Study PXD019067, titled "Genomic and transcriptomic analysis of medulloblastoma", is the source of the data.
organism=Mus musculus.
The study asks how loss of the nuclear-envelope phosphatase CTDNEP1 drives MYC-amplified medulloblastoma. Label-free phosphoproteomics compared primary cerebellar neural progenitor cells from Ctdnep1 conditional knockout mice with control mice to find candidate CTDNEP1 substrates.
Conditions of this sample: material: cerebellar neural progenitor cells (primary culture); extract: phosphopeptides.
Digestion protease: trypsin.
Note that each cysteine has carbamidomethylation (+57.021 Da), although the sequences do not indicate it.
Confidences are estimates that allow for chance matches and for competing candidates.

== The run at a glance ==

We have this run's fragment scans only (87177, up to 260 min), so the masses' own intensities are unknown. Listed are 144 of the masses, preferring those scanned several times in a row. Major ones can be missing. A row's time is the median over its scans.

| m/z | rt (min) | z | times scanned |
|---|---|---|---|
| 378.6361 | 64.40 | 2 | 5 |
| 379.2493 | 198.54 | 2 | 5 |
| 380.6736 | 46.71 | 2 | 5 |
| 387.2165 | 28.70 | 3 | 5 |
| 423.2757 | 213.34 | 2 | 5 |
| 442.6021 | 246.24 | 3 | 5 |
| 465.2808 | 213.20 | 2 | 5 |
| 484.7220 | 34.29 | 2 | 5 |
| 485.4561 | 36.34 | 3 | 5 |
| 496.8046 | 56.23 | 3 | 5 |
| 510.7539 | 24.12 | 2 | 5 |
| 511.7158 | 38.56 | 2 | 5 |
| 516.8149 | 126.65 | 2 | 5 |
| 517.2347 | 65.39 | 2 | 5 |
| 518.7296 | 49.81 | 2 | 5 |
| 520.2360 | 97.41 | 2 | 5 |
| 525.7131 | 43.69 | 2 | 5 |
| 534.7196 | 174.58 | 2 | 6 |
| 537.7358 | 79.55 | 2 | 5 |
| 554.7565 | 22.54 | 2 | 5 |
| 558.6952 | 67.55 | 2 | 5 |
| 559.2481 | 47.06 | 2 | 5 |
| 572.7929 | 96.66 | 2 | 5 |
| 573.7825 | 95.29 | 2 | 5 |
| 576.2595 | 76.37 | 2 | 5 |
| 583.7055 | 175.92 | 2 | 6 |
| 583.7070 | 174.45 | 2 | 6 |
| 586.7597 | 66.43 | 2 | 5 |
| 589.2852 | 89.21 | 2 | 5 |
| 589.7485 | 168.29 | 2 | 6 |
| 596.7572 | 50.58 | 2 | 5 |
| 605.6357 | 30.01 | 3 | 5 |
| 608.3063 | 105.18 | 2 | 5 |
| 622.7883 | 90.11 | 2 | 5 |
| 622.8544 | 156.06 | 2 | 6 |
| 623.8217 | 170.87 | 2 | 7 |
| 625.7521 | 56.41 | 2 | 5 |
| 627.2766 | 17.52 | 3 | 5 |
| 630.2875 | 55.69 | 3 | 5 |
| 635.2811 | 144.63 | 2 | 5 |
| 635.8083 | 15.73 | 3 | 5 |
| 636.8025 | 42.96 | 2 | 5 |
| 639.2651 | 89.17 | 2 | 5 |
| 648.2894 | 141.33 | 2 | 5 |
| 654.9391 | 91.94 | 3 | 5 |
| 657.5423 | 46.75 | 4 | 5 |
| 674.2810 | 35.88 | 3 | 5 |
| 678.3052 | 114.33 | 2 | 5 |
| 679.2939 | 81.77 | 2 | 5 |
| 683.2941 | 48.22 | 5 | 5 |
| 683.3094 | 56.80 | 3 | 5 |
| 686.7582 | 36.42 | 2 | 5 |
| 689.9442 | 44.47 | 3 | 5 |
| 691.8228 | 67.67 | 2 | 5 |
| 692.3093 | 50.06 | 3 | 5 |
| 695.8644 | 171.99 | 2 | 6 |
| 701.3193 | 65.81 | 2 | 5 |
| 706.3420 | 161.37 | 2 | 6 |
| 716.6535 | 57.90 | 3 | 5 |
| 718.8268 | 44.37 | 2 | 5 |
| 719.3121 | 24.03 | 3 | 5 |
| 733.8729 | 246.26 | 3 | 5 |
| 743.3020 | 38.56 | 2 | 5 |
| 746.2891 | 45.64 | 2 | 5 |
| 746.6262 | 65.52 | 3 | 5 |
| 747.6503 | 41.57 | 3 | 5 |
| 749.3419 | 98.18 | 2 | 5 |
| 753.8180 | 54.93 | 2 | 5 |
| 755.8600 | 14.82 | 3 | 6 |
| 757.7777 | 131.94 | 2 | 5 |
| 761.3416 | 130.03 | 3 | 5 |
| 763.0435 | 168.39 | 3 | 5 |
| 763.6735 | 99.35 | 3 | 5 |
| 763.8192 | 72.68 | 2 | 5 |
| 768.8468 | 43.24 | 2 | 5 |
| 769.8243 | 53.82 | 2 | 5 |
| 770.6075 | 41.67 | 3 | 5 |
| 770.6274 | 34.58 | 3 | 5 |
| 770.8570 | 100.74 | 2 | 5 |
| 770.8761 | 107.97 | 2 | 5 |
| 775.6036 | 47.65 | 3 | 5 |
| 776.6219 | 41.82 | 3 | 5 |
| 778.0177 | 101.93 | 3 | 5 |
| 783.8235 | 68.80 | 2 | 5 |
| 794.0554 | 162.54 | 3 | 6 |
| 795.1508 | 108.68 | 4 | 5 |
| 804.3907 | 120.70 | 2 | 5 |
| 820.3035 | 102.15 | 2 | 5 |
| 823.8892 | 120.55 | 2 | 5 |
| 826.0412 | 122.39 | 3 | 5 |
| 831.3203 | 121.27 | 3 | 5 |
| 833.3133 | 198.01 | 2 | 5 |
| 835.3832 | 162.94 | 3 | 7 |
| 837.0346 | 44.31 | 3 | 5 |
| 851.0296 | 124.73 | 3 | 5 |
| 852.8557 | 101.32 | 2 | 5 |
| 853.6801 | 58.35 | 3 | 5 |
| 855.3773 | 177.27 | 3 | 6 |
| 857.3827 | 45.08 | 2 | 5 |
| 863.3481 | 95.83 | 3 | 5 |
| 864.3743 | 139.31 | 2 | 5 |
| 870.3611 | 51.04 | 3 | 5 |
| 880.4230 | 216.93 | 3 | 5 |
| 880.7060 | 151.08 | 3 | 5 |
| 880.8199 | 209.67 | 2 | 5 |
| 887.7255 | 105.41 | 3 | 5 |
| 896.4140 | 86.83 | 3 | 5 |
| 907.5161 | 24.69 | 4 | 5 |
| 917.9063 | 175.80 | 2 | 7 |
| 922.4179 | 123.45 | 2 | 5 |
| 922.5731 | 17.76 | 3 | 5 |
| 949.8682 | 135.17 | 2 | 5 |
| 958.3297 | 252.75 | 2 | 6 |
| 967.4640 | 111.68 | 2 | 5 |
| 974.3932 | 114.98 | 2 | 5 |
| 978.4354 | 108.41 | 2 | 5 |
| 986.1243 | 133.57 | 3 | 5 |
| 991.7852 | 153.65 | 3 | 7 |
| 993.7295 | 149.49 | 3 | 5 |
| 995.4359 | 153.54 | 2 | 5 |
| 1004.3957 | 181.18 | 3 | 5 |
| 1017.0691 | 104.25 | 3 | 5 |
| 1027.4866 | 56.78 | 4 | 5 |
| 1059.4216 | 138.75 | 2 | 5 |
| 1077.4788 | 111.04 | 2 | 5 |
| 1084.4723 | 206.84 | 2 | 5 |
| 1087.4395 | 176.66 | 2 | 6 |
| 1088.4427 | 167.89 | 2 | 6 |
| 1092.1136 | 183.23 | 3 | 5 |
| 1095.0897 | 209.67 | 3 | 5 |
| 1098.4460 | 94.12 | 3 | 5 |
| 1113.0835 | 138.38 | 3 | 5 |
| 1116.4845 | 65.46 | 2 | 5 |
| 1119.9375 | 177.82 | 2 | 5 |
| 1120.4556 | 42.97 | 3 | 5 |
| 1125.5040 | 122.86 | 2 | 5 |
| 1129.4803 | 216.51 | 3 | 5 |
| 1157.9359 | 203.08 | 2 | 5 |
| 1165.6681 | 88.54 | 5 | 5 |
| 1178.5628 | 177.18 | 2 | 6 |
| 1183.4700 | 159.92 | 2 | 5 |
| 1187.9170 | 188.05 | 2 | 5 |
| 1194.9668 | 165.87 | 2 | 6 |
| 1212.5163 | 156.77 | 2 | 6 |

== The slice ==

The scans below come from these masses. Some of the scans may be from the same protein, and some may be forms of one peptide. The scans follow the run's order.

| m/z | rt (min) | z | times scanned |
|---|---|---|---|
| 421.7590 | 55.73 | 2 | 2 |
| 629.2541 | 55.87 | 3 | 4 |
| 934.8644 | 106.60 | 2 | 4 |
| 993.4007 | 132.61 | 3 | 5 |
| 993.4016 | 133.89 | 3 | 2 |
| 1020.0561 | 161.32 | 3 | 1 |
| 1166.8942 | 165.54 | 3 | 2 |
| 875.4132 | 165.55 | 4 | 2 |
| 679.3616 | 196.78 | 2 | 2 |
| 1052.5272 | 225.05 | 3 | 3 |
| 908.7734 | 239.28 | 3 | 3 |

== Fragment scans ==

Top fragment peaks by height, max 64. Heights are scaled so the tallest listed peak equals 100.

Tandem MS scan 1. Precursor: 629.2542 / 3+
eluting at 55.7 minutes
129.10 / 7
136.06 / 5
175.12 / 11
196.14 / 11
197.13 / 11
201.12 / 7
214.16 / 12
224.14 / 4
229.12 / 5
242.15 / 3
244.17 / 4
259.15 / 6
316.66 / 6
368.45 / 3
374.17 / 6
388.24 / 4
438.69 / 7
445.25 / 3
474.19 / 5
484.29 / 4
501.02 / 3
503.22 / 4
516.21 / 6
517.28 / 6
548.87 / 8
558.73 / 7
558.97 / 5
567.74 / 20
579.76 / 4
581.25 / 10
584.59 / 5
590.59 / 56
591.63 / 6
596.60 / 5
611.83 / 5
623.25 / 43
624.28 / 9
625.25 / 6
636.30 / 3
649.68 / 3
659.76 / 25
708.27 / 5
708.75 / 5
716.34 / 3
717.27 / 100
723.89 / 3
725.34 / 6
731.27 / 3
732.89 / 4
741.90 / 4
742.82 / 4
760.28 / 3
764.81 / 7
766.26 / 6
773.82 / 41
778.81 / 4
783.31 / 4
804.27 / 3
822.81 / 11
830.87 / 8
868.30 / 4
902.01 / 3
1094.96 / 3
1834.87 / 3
Matched peaks: 717.27 [y(12)-H3PO4^2+]; 623.25 [prec-H2O^3+]; 773.82 [y(13)-H3PO4^2+]; 659.76 [y(11)-H3PO4^2+]; 567.74 [y(9)^2+]; 214.16 [a(2)]; 822.81 [y(13)^2+]; 175.12 [y(1)]; 548.87 [y(13)^3+]; 558.73 [y(9)-H2O^2+]; 438.69 [y(7)^2+]; 201.12 [int(LD-CO)]; 316.66 [y(5)^2+]; 625.25 [y(10)^2+]; 259.15 [y(4)^2+]; 374.17 [y(6)^2+]; 766.26 [y(12)^2+]; 517.28 [y(4)]; 229.12 [int(LD)]; 708.75 [y(11)^2+]; 596.60 [prec-H3PO4^3+]; 503.22 [y(8)^2+]; 388.24 [y(3)]; 224.14 [b(2)-H2O]; 242.15 [b(2)]
First choice: QLLDS[+79.9663]DEEEDDEGRR - 0.99

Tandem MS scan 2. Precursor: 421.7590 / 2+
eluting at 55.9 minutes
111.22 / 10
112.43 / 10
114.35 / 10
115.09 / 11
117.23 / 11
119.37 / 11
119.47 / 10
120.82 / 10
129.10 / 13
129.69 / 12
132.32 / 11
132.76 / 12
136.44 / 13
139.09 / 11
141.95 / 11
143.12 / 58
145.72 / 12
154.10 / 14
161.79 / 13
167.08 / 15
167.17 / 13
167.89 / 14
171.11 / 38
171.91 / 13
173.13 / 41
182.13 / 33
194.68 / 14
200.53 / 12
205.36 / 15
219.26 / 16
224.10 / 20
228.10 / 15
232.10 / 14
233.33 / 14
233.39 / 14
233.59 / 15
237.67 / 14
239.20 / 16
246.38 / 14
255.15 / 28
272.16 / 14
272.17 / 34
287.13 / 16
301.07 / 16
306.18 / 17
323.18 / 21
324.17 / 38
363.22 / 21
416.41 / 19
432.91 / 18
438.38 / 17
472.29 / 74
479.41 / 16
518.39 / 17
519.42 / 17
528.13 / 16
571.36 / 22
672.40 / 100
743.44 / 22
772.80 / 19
Matched peaks: 672.40 [y(6)]; 472.29 [y(4)]; 143.12 [a(2)]; 171.11 [b(2)]; 272.17 [y(2)]; 255.15 [y(2)-NH3]; 571.36 [y(5)]; 743.44 [y(7)]; 363.22 [y(7)-H2O^2+]; 272.16 [b(3)]
First choice: VATVSLPR - 0.85

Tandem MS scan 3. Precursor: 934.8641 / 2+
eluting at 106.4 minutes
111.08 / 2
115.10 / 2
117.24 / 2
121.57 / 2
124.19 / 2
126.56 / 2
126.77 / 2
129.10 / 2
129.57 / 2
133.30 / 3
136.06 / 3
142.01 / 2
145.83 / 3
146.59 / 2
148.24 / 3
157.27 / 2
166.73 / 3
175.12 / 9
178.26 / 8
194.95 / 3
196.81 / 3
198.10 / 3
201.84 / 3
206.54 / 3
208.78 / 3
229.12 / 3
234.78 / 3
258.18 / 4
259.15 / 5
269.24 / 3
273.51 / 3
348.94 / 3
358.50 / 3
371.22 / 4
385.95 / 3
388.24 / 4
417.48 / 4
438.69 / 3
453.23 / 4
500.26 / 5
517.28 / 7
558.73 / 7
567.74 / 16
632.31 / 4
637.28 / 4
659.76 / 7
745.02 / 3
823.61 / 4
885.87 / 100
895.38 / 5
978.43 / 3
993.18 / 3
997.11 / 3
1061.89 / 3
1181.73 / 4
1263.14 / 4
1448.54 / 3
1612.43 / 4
Relative to scan 1, this peptide measures about 17.03 Da lighter. Recurring here: scan 1's y(1), y(3), y(4), y(7)^2+ and y(9)^2+.
Matched peaks: 885.87 [prec-H3PO4^2+]; 567.74 [y(9)^2+]; 175.12 [y(1)]; 517.28 [y(4)]; 659.76 [y(11)-H3PO4^2+]; 558.73 [y(9)-H2O^2+]; 500.26 [y(4)-NH3]; 388.24 [y(3)]; 632.31 [y(5)]; 371.22 [y(3)-NH3]; 453.23 [b(4)]; 637.28 [b(6)-H3PO4]; 438.69 [y(7)^2+]; 229.12 [int(LD)]
First choice: [-17.0265]-QLLDS[+79.9663]DEEEDDEGRR - 0.99

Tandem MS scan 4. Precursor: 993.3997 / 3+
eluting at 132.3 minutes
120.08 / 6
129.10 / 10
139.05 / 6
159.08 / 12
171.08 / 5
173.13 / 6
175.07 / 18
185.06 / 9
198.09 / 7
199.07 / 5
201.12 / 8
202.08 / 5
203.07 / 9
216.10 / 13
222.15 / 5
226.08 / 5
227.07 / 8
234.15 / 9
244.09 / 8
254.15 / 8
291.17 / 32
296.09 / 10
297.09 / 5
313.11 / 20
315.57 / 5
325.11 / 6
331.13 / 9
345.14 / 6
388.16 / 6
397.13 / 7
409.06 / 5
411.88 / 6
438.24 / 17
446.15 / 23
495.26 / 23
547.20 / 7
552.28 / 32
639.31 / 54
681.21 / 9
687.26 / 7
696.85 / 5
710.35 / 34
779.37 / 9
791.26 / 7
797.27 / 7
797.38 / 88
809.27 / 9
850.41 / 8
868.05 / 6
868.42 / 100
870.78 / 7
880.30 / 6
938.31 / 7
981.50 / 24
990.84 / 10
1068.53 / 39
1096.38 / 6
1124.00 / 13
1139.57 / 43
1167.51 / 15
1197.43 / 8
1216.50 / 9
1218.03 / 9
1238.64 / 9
Matched peaks: 868.42 [y(10)]; 797.38 [y(9)]; 639.31 [y(7)]; 1139.57 [y(13)]; 1068.53 [y(12)]; 710.35 [y(8)]; 291.17 [y(3)]; 552.28 [y(6)]; 981.50 [y(11)]; 446.15 [b(4)]; 495.26 [y(5)]; 313.11 [b(3)-H2O]; 175.07 [a(2)]; 438.24 [y(4)]; 1167.51 [y(24)-H3PO4^2+]; 216.10 [int(SQ)]; 1124.00 [y(23)-H3PO4^2+]; 159.08 [int(SA)]; 990.84 [b(18)-NH3^2+]; 129.10 [y(1)-H2O]; 1218.03 [y(25)-H3PO4^2+]; 779.37 [y(9)-H2O]; 1216.50 [y(24)^2+]; 234.15 [y(2)]; 1238.64 [y(14)]; 331.13 [b(3)]; 203.07 [b(2)]; 185.06 [b(2)-H2O]; 201.12 [int(SL)]; 244.09 [int(QD)]; 850.41 [y(10)-H2O]; 687.26 [b(7)-H2O]; 547.20 [b(5)]; 198.09 [int(SQ-H2O)]; 870.78 [b(15)^2+]; 173.13 [int(SL-CO)]; 120.08 [imm. F]; 345.14 [int(QDT)]; 202.08 [int(SGG)]
First choice: DSQDTSAEQS[+79.9663]DHDDEVASLASASGGFGSK - 0.90; else DSQDTS[+79.9663]AEQSDHDDEVASLASASGGFGSK - 0.05
Positional isomers that this scan does not fully resolve.

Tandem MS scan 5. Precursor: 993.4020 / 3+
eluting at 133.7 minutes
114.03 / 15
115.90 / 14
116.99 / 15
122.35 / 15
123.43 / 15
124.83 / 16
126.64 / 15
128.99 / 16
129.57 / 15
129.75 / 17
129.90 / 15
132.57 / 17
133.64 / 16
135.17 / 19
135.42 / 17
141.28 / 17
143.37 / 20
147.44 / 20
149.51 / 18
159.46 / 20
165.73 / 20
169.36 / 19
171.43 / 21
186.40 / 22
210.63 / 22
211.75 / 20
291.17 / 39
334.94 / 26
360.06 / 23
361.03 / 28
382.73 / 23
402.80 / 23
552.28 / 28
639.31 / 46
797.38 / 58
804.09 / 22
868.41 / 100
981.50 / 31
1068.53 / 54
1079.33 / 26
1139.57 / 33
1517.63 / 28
Matched peaks: 868.41 [y(10)]; 797.38 [y(9)]; 1068.53 [y(12)]; 639.31 [y(7)]; 291.17 [y(3)]; 1139.57 [y(13)]; 981.50 [y(11)]; 552.28 [y(6)]
First choice: DSQDTS[+79.9663]AEQSDHDDEVASLASASGGFGSK - 0.30; else DS[+79.9663]QDTSAEQSDHDDEVASLASASGGFGSK - 0.25; else DSQDT[+79.9663]SAEQSDHDDEVASLASASGGFGSK - 0.20; else DSQDTSAEQS[+79.9663]DHDDEVASLASASGGFGSK - 0.15
Positional isomers that this scan does not fully resolve.

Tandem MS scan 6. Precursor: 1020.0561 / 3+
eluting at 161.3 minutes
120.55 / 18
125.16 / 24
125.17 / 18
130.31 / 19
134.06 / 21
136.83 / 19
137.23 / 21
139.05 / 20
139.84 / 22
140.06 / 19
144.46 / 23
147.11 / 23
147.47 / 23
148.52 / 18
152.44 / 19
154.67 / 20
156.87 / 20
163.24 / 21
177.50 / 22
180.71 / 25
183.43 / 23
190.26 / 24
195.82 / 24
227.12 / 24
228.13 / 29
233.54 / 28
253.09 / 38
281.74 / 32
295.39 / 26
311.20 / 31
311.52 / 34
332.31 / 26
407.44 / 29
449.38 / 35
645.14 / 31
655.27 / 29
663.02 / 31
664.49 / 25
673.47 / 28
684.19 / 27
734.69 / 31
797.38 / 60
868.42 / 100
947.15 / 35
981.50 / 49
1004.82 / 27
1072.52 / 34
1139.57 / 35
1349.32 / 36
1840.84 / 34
Matched peaks: 868.42 [y(10)]; 797.38 [y(9)]; 981.50 [y(11)]; 1139.57 [y(13)]; 147.11 [y(1)]
First choice: DS[+79.9663]QDTS[+79.9663]AEQSDHDDEVASLASASGGFGSK - 0.15; else DS[+79.9663]QDTSAEQS[+79.9663]DHDDEVASLASASGGFGSK - 0.10; else DSQDTS[+79.9663]AEQS[+79.9663]DHDDEVASLASASGGFGSK - 0.10; else DSQDT[+79.9663]SAEQS[+79.9663]DHDDEVASLASASGGFGSK - 0.10
Positional isomers that this scan does not fully resolve.

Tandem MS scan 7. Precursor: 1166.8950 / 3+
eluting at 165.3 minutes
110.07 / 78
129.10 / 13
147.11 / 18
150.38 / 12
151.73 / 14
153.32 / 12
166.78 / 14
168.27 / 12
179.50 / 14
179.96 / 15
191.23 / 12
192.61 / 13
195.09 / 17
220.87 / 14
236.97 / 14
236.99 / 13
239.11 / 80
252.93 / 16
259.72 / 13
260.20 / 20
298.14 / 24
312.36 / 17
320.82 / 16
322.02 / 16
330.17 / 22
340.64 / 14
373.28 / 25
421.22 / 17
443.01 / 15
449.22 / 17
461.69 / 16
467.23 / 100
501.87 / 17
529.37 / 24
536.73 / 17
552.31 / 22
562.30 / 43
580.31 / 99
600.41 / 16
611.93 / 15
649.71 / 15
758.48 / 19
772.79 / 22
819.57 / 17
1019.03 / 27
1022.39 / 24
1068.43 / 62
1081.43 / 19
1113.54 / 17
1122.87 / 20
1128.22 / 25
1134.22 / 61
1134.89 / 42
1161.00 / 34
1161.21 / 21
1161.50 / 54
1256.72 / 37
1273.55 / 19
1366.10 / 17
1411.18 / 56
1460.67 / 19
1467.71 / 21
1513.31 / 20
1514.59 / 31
Matched peaks: 467.23 [b(4)]; 580.31 [b(5)]; 239.11 [b(2)]; 110.07 [imm. H]; 1134.22 [prec-H3PO4^3+]; 1411.18 [y(29)-H3PO4^2+]; 562.30 [b(5)-H2O]; 1256.72 [y(14)]; 1019.03 [y(22)-H3PO4^2+]; 373.28 [y(3)]; 298.14 [int(PAE)]; 529.37 [y(5)]; 330.17 [int(TEV)]; 552.31 [a(5)]; 1467.71 [y(30)-H3PO4^2+]; 1161.21 [prec-NH3^3+]; 260.20 [y(2)]; 758.48 [y(8)]; 147.11 [y(1)]; 195.09 [int(HG)]; 449.22 [b(4)-H2O]; 600.41 [y(6)]; 129.10 [y(1)-H2O]
First choice: HTEVLPAEEENDS[+79.9663]LGTESSHGAGALESAAGVLIK - 0.60; else HTEVLPAEEENDSLGTES[+79.9663]SHGAGALESAAGVLIK - 0.15; else HTEVLPAEEENDSLGTESS[+79.9663]HGAGALESAAGVLIK - 0.10; else HTEVLPAEEENDSLGT[+79.9663]ESSHGAGALESAAGVLIK - 0.05
Positional isomers that this scan does not fully resolve.

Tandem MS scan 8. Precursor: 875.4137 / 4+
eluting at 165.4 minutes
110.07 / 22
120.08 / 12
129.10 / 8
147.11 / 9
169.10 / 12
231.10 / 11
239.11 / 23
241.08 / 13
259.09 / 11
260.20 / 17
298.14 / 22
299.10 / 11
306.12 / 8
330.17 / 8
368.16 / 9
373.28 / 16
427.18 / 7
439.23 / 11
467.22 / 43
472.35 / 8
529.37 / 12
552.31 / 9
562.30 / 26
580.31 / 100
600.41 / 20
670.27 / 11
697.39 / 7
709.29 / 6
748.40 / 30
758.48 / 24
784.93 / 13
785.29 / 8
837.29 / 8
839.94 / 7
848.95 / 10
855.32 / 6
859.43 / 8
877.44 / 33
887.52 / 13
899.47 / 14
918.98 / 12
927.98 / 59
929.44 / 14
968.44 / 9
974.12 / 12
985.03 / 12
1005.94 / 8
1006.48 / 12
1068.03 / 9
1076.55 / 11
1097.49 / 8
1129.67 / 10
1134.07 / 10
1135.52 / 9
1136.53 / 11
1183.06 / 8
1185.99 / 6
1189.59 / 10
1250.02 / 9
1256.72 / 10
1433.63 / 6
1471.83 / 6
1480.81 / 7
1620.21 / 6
Matched peaks: 580.31 [b(5)]; 927.98 [y(20)^2+]; 467.22 [b(4)]; 877.44 [b(8)]; 748.40 [b(7)]; 562.30 [b(5)-H2O]; 758.48 [y(8)]; 239.11 [b(2)]; 298.14 [int(PAE)]; 110.07 [imm. H]; 600.41 [y(6)]; 260.20 [y(2)]; 373.28 [y(3)]; 899.47 [y(19)^2+]; 887.52 [y(9)]; 241.08 [int(EE-H2O)]; 1006.48 [b(9)]; 918.98 [y(20)-H2O^2+]; 169.10 [int(PA)]; 529.37 [y(5)]; 231.10 [int(TE)]; 259.09 [int(EE)]; 670.27 [int(PAEEEN)]; 1136.53 [b(10) iso1]; 439.23 [a(4)]; 1076.55 [y(23)-H3PO4^2+]; 848.95 [y(18)^2+]; 1256.72 [y(14)]; 552.31 [a(5)]; 368.16 [b(3)]; 1135.52 [b(10)]; 1250.02 [b(24)^2+]; 1068.03 [y(22)^2+]; 147.11 [y(1)]; 472.35 [y(4)]; 129.10 [y(1)-H2O]; 859.43 [b(8)-H2O]; 330.17 [int(TEV)]; 1480.81 [y(16)]; 427.18 [int(PAEE)]; 839.94 [y(18)-H2O^2+]; 697.39 [y(15)^2+]; 1185.99 [b(22)^2+]; 1433.63 [b(13)-H3PO4]
First choice: HTEVLPAEEENDS[+79.9663]LGTESSHGAGALESAAGVLIK - 0.85; else HTEVLPAEEENDSLGTES[+79.9663]SHGAGALESAAGVLIK - 0.05
Positional isomers that this scan does not fully resolve.

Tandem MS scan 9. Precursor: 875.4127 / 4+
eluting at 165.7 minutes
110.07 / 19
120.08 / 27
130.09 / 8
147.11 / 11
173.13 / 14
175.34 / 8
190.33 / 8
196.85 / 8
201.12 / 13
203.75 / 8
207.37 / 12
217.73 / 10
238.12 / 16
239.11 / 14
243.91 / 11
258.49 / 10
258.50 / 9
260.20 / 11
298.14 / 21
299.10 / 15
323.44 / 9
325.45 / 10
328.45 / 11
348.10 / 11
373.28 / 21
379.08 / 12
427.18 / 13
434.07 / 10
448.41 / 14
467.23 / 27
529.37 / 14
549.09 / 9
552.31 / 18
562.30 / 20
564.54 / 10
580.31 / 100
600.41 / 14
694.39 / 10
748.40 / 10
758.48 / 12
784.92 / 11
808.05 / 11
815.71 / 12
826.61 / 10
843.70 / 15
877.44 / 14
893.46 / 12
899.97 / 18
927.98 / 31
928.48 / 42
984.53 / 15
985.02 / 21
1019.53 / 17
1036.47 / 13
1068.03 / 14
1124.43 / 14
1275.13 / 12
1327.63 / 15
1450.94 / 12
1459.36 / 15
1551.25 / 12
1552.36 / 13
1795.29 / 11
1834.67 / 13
The same precursor as scan 8 and at about the same time. Shared peaks include scan 8's y(1), y(2), y(3), y(5), y(6), y(8), y(20)^2+ and y(22)^2+.
Matched peaks: 580.31 [b(5)]; 928.48 [y(20)^2+ iso1]; 927.98 [y(20)^2+]; 467.23 [b(4)]; 985.02 [y(21)^2+ iso1]; 373.28 [y(3)]; 298.14 [int(PAE)]; 562.30 [b(5)-H2O]; 110.07 [imm. H]; 552.31 [a(5)]; 984.53 [y(21)^2+]; 239.11 [b(2)]; 877.44 [b(8)]; 600.41 [y(6)]; 529.37 [y(5)]; 1068.03 [y(22)^2+]; 427.18 [int(PAEE)]; 758.48 [y(8)]; 147.11 [y(1)]; 260.20 [y(2)]; 748.40 [b(7)]; 130.09 [y(1)-NH3]
First choice: HTEVLPAEEENDS[+79.9663]LGTESSHGAGALESAAGVLIK - 0.85

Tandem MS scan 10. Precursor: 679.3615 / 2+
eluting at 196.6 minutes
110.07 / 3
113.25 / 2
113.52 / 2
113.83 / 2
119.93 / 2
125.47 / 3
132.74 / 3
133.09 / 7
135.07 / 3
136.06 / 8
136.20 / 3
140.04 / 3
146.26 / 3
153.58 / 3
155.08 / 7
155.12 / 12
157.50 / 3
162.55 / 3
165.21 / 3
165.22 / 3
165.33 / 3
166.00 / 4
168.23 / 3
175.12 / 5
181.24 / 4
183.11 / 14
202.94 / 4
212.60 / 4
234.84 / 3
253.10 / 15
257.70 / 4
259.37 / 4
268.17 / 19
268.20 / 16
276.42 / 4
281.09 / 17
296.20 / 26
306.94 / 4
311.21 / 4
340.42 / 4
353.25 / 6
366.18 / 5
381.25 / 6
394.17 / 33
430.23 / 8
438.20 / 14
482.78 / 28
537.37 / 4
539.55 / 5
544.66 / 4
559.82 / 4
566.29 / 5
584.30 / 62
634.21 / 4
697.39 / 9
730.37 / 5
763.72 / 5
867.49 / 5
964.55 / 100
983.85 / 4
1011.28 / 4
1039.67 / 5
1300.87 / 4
Matched peaks: 964.55 [y(10)]; 584.30 [y(6)]; 394.17 [b(3)]; 482.78 [y(10)^2+]; 296.20 [b(3)-H3PO4]; 268.17 [int(LPG)]; 281.09 [b(2)]; 253.10 [a(2)]; 183.11 [b(2)-H3PO4]; 438.20 [int(PGPAD)]; 697.39 [y(7)]; 430.23 [y(4)]; 155.08 [int(PG)]; 381.25 [int(LLPG)]; 867.49 [y(9)]; 366.18 [a(3)]; 566.29 [y(6)-H2O]
First choice: S[+79.9663]LLPGLLPGPADK - 0.99

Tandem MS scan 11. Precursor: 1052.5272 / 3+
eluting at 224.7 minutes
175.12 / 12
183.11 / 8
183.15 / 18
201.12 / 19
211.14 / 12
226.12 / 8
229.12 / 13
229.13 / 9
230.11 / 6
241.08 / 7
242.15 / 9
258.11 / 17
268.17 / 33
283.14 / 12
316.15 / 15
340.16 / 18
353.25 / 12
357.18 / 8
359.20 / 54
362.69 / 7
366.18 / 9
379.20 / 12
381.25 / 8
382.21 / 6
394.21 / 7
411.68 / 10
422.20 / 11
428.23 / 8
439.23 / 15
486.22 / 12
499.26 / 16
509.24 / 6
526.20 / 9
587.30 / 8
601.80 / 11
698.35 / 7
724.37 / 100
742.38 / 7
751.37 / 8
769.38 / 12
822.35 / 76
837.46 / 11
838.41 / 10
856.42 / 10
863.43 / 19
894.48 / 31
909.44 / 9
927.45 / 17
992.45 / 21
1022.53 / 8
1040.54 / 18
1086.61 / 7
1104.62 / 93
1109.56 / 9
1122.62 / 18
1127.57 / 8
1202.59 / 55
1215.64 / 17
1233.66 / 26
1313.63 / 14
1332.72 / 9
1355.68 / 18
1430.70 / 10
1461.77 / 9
Matched peaks: 724.37 [y(7)-H3PO4]; 1104.62 [y(11)-H3PO4]; 822.35 [y(7)]; 1202.59 [y(11)]; 359.20 [y(3)]; 268.17 [int(PLG)]; 894.48 [y(9)-H3PO4]; 1233.66 [y(12)-H3PO4]; 992.45 [y(9)]; 201.12 [int(LS)]; 183.15 [int(PL-CO)]; 1040.54 [b(12)]; 1355.68 [b(15)]; 340.16 [b(4)]; 258.11 [int(QE)]; 927.45 [b(11)]; 499.26 [y(5)-H3PO4]; 439.23 [b(5)]; 316.15 [int(SLD)]; 1313.63 [y(12)-H2O]; 229.12 [int(LD)]; 283.14 [int(PGQ)]; 175.12 [y(1)]; 211.14 [int(PL)]; 769.38 [b(9)]; 486.22 [int(DLQE)]; 601.80 [y(11)^2+]; 422.20 [b(5)-NH3]; 837.46 [y(8)-H3PO4]; 856.42 [b(10)]; 411.68 [y(7)^2+]; 838.41 [b(10)-H2O]; 1430.70 [y(13)]; 242.15 [int(LQ)]; 526.20 [y(4)]; 1109.56 [b(13)-H2O]; 909.44 [b(11)-H2O]; 1461.77 [y(14)-H3PO4]; 1332.72 [y(13)-H3PO4]; 1127.57 [b(13)]; 1022.53 [b(12)-H2O]; 357.18 [int(DLQ)]; 428.23 [y(4)-H3PO4]; 226.12 [int(PQ)]; 183.11 [int(LS-H2O)]; 381.25 [int(PLGL)]; 751.37 [b(9)-H2O]; 362.69 [y(7)-H3PO4^2+]; 698.35 [b(8)]; 509.24 [b(6)-NH3]; 230.11 [int(AAS)]; 382.21 [int(PGQV)]
First choice: GPGQVSTAASALSLDLQEVEPLGLPQAS[+79.9663]PSR - 0.99

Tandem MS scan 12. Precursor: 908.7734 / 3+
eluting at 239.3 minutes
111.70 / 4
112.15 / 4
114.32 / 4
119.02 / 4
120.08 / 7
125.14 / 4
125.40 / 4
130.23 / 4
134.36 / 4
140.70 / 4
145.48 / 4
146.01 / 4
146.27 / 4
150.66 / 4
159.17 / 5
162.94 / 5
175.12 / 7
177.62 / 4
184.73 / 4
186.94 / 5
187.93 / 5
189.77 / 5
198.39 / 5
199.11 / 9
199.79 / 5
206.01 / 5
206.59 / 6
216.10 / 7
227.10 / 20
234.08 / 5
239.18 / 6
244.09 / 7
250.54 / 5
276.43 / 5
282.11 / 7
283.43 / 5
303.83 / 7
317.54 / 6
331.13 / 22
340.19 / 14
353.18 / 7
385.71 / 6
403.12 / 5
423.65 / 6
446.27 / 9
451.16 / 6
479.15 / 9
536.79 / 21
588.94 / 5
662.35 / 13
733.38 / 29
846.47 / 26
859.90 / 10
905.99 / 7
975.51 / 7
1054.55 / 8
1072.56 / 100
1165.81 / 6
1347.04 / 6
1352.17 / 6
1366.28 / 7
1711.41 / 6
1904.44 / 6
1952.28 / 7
Matched peaks: 1072.56 [y(10)]; 733.38 [y(7)]; 846.47 [y(8)]; 331.13 [int(SQD)]; 536.79 [y(10)^2+]; 227.10 [int(PE)]; 340.19 [int(IPE)]; 662.35 [y(6)]; 479.15 [b(4)]; 446.27 [y(4)]; 199.11 [int(PE-CO)]; 1054.55 [y(10)-H2O]; 244.09 [int(QD)]; 975.51 [y(9)]; 216.10 [int(SQ)]; 282.11 [b(3)-H3PO4]; 175.12 [y(1)]; 451.16 [a(4)]
First choice: S[+79.9663]PDVISSASTALSQDIPEIASEALSR - 0.85

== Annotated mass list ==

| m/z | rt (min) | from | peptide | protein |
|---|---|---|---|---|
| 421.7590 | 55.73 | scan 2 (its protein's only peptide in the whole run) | VATVSLPR | Trypsin (P00761) of Sus scrofa, a contaminant (rests on one peptide) |
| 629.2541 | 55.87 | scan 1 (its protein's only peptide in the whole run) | QLLDS[+79.9663]DEEEDDEGRR | Timeless (rests on one peptide) |
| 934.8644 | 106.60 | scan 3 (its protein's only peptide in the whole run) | [-17.0265]-QLLDS[+79.9663]DEEEDDEGRR | Timeless (rests on one peptide) |
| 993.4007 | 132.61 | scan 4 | DSQDTSAEQS[+79.9663]DHDDEVASLASASGGFGSK (site uncertain) | Edc4 |
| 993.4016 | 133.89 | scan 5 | DSQDTS[+79.9663]AEQSDHDDEVASLASASGGFGSK (site uncertain) | Edc4 |
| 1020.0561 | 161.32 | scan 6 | DS[+79.9663]QDTS[+79.9663]AEQSDHDDEVASLASASGGFGSK (only a guess) | Edc4, if the peptide is right |
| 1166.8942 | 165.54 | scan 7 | HTEVLPAEEENDS[+79.9663]LGTESSHGAGALESAAGVLIK (site uncertain) | Edc4 |
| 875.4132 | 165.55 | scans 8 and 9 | HTEVLPAEEENDS[+79.9663]LGTESSHGAGALESAAGVLIK (site uncertain) | Edc4 |
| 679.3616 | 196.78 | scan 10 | S[+79.9663]LLPGLLPGPADK | Edc4 |
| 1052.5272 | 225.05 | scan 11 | GPGQVSTAASALSLDLQEVEPLGLPQAS[+79.9663]PSR | Edc4 |
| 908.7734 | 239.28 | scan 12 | S[+79.9663]PDVISSASTALSQDIPEIASEALSR | Edc4 |

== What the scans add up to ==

- Scans 4, 5, 7, 8, 9, 10, 11 and 12: 5 peptides of Enhancer of mRNA-decapping protein 4 (Edc4, Q3UJB9). These scans cover residues 474-507, 683-695, 700-730, 733-758 and 875-903 of its 1406 residues. Scan 6 may belong here too.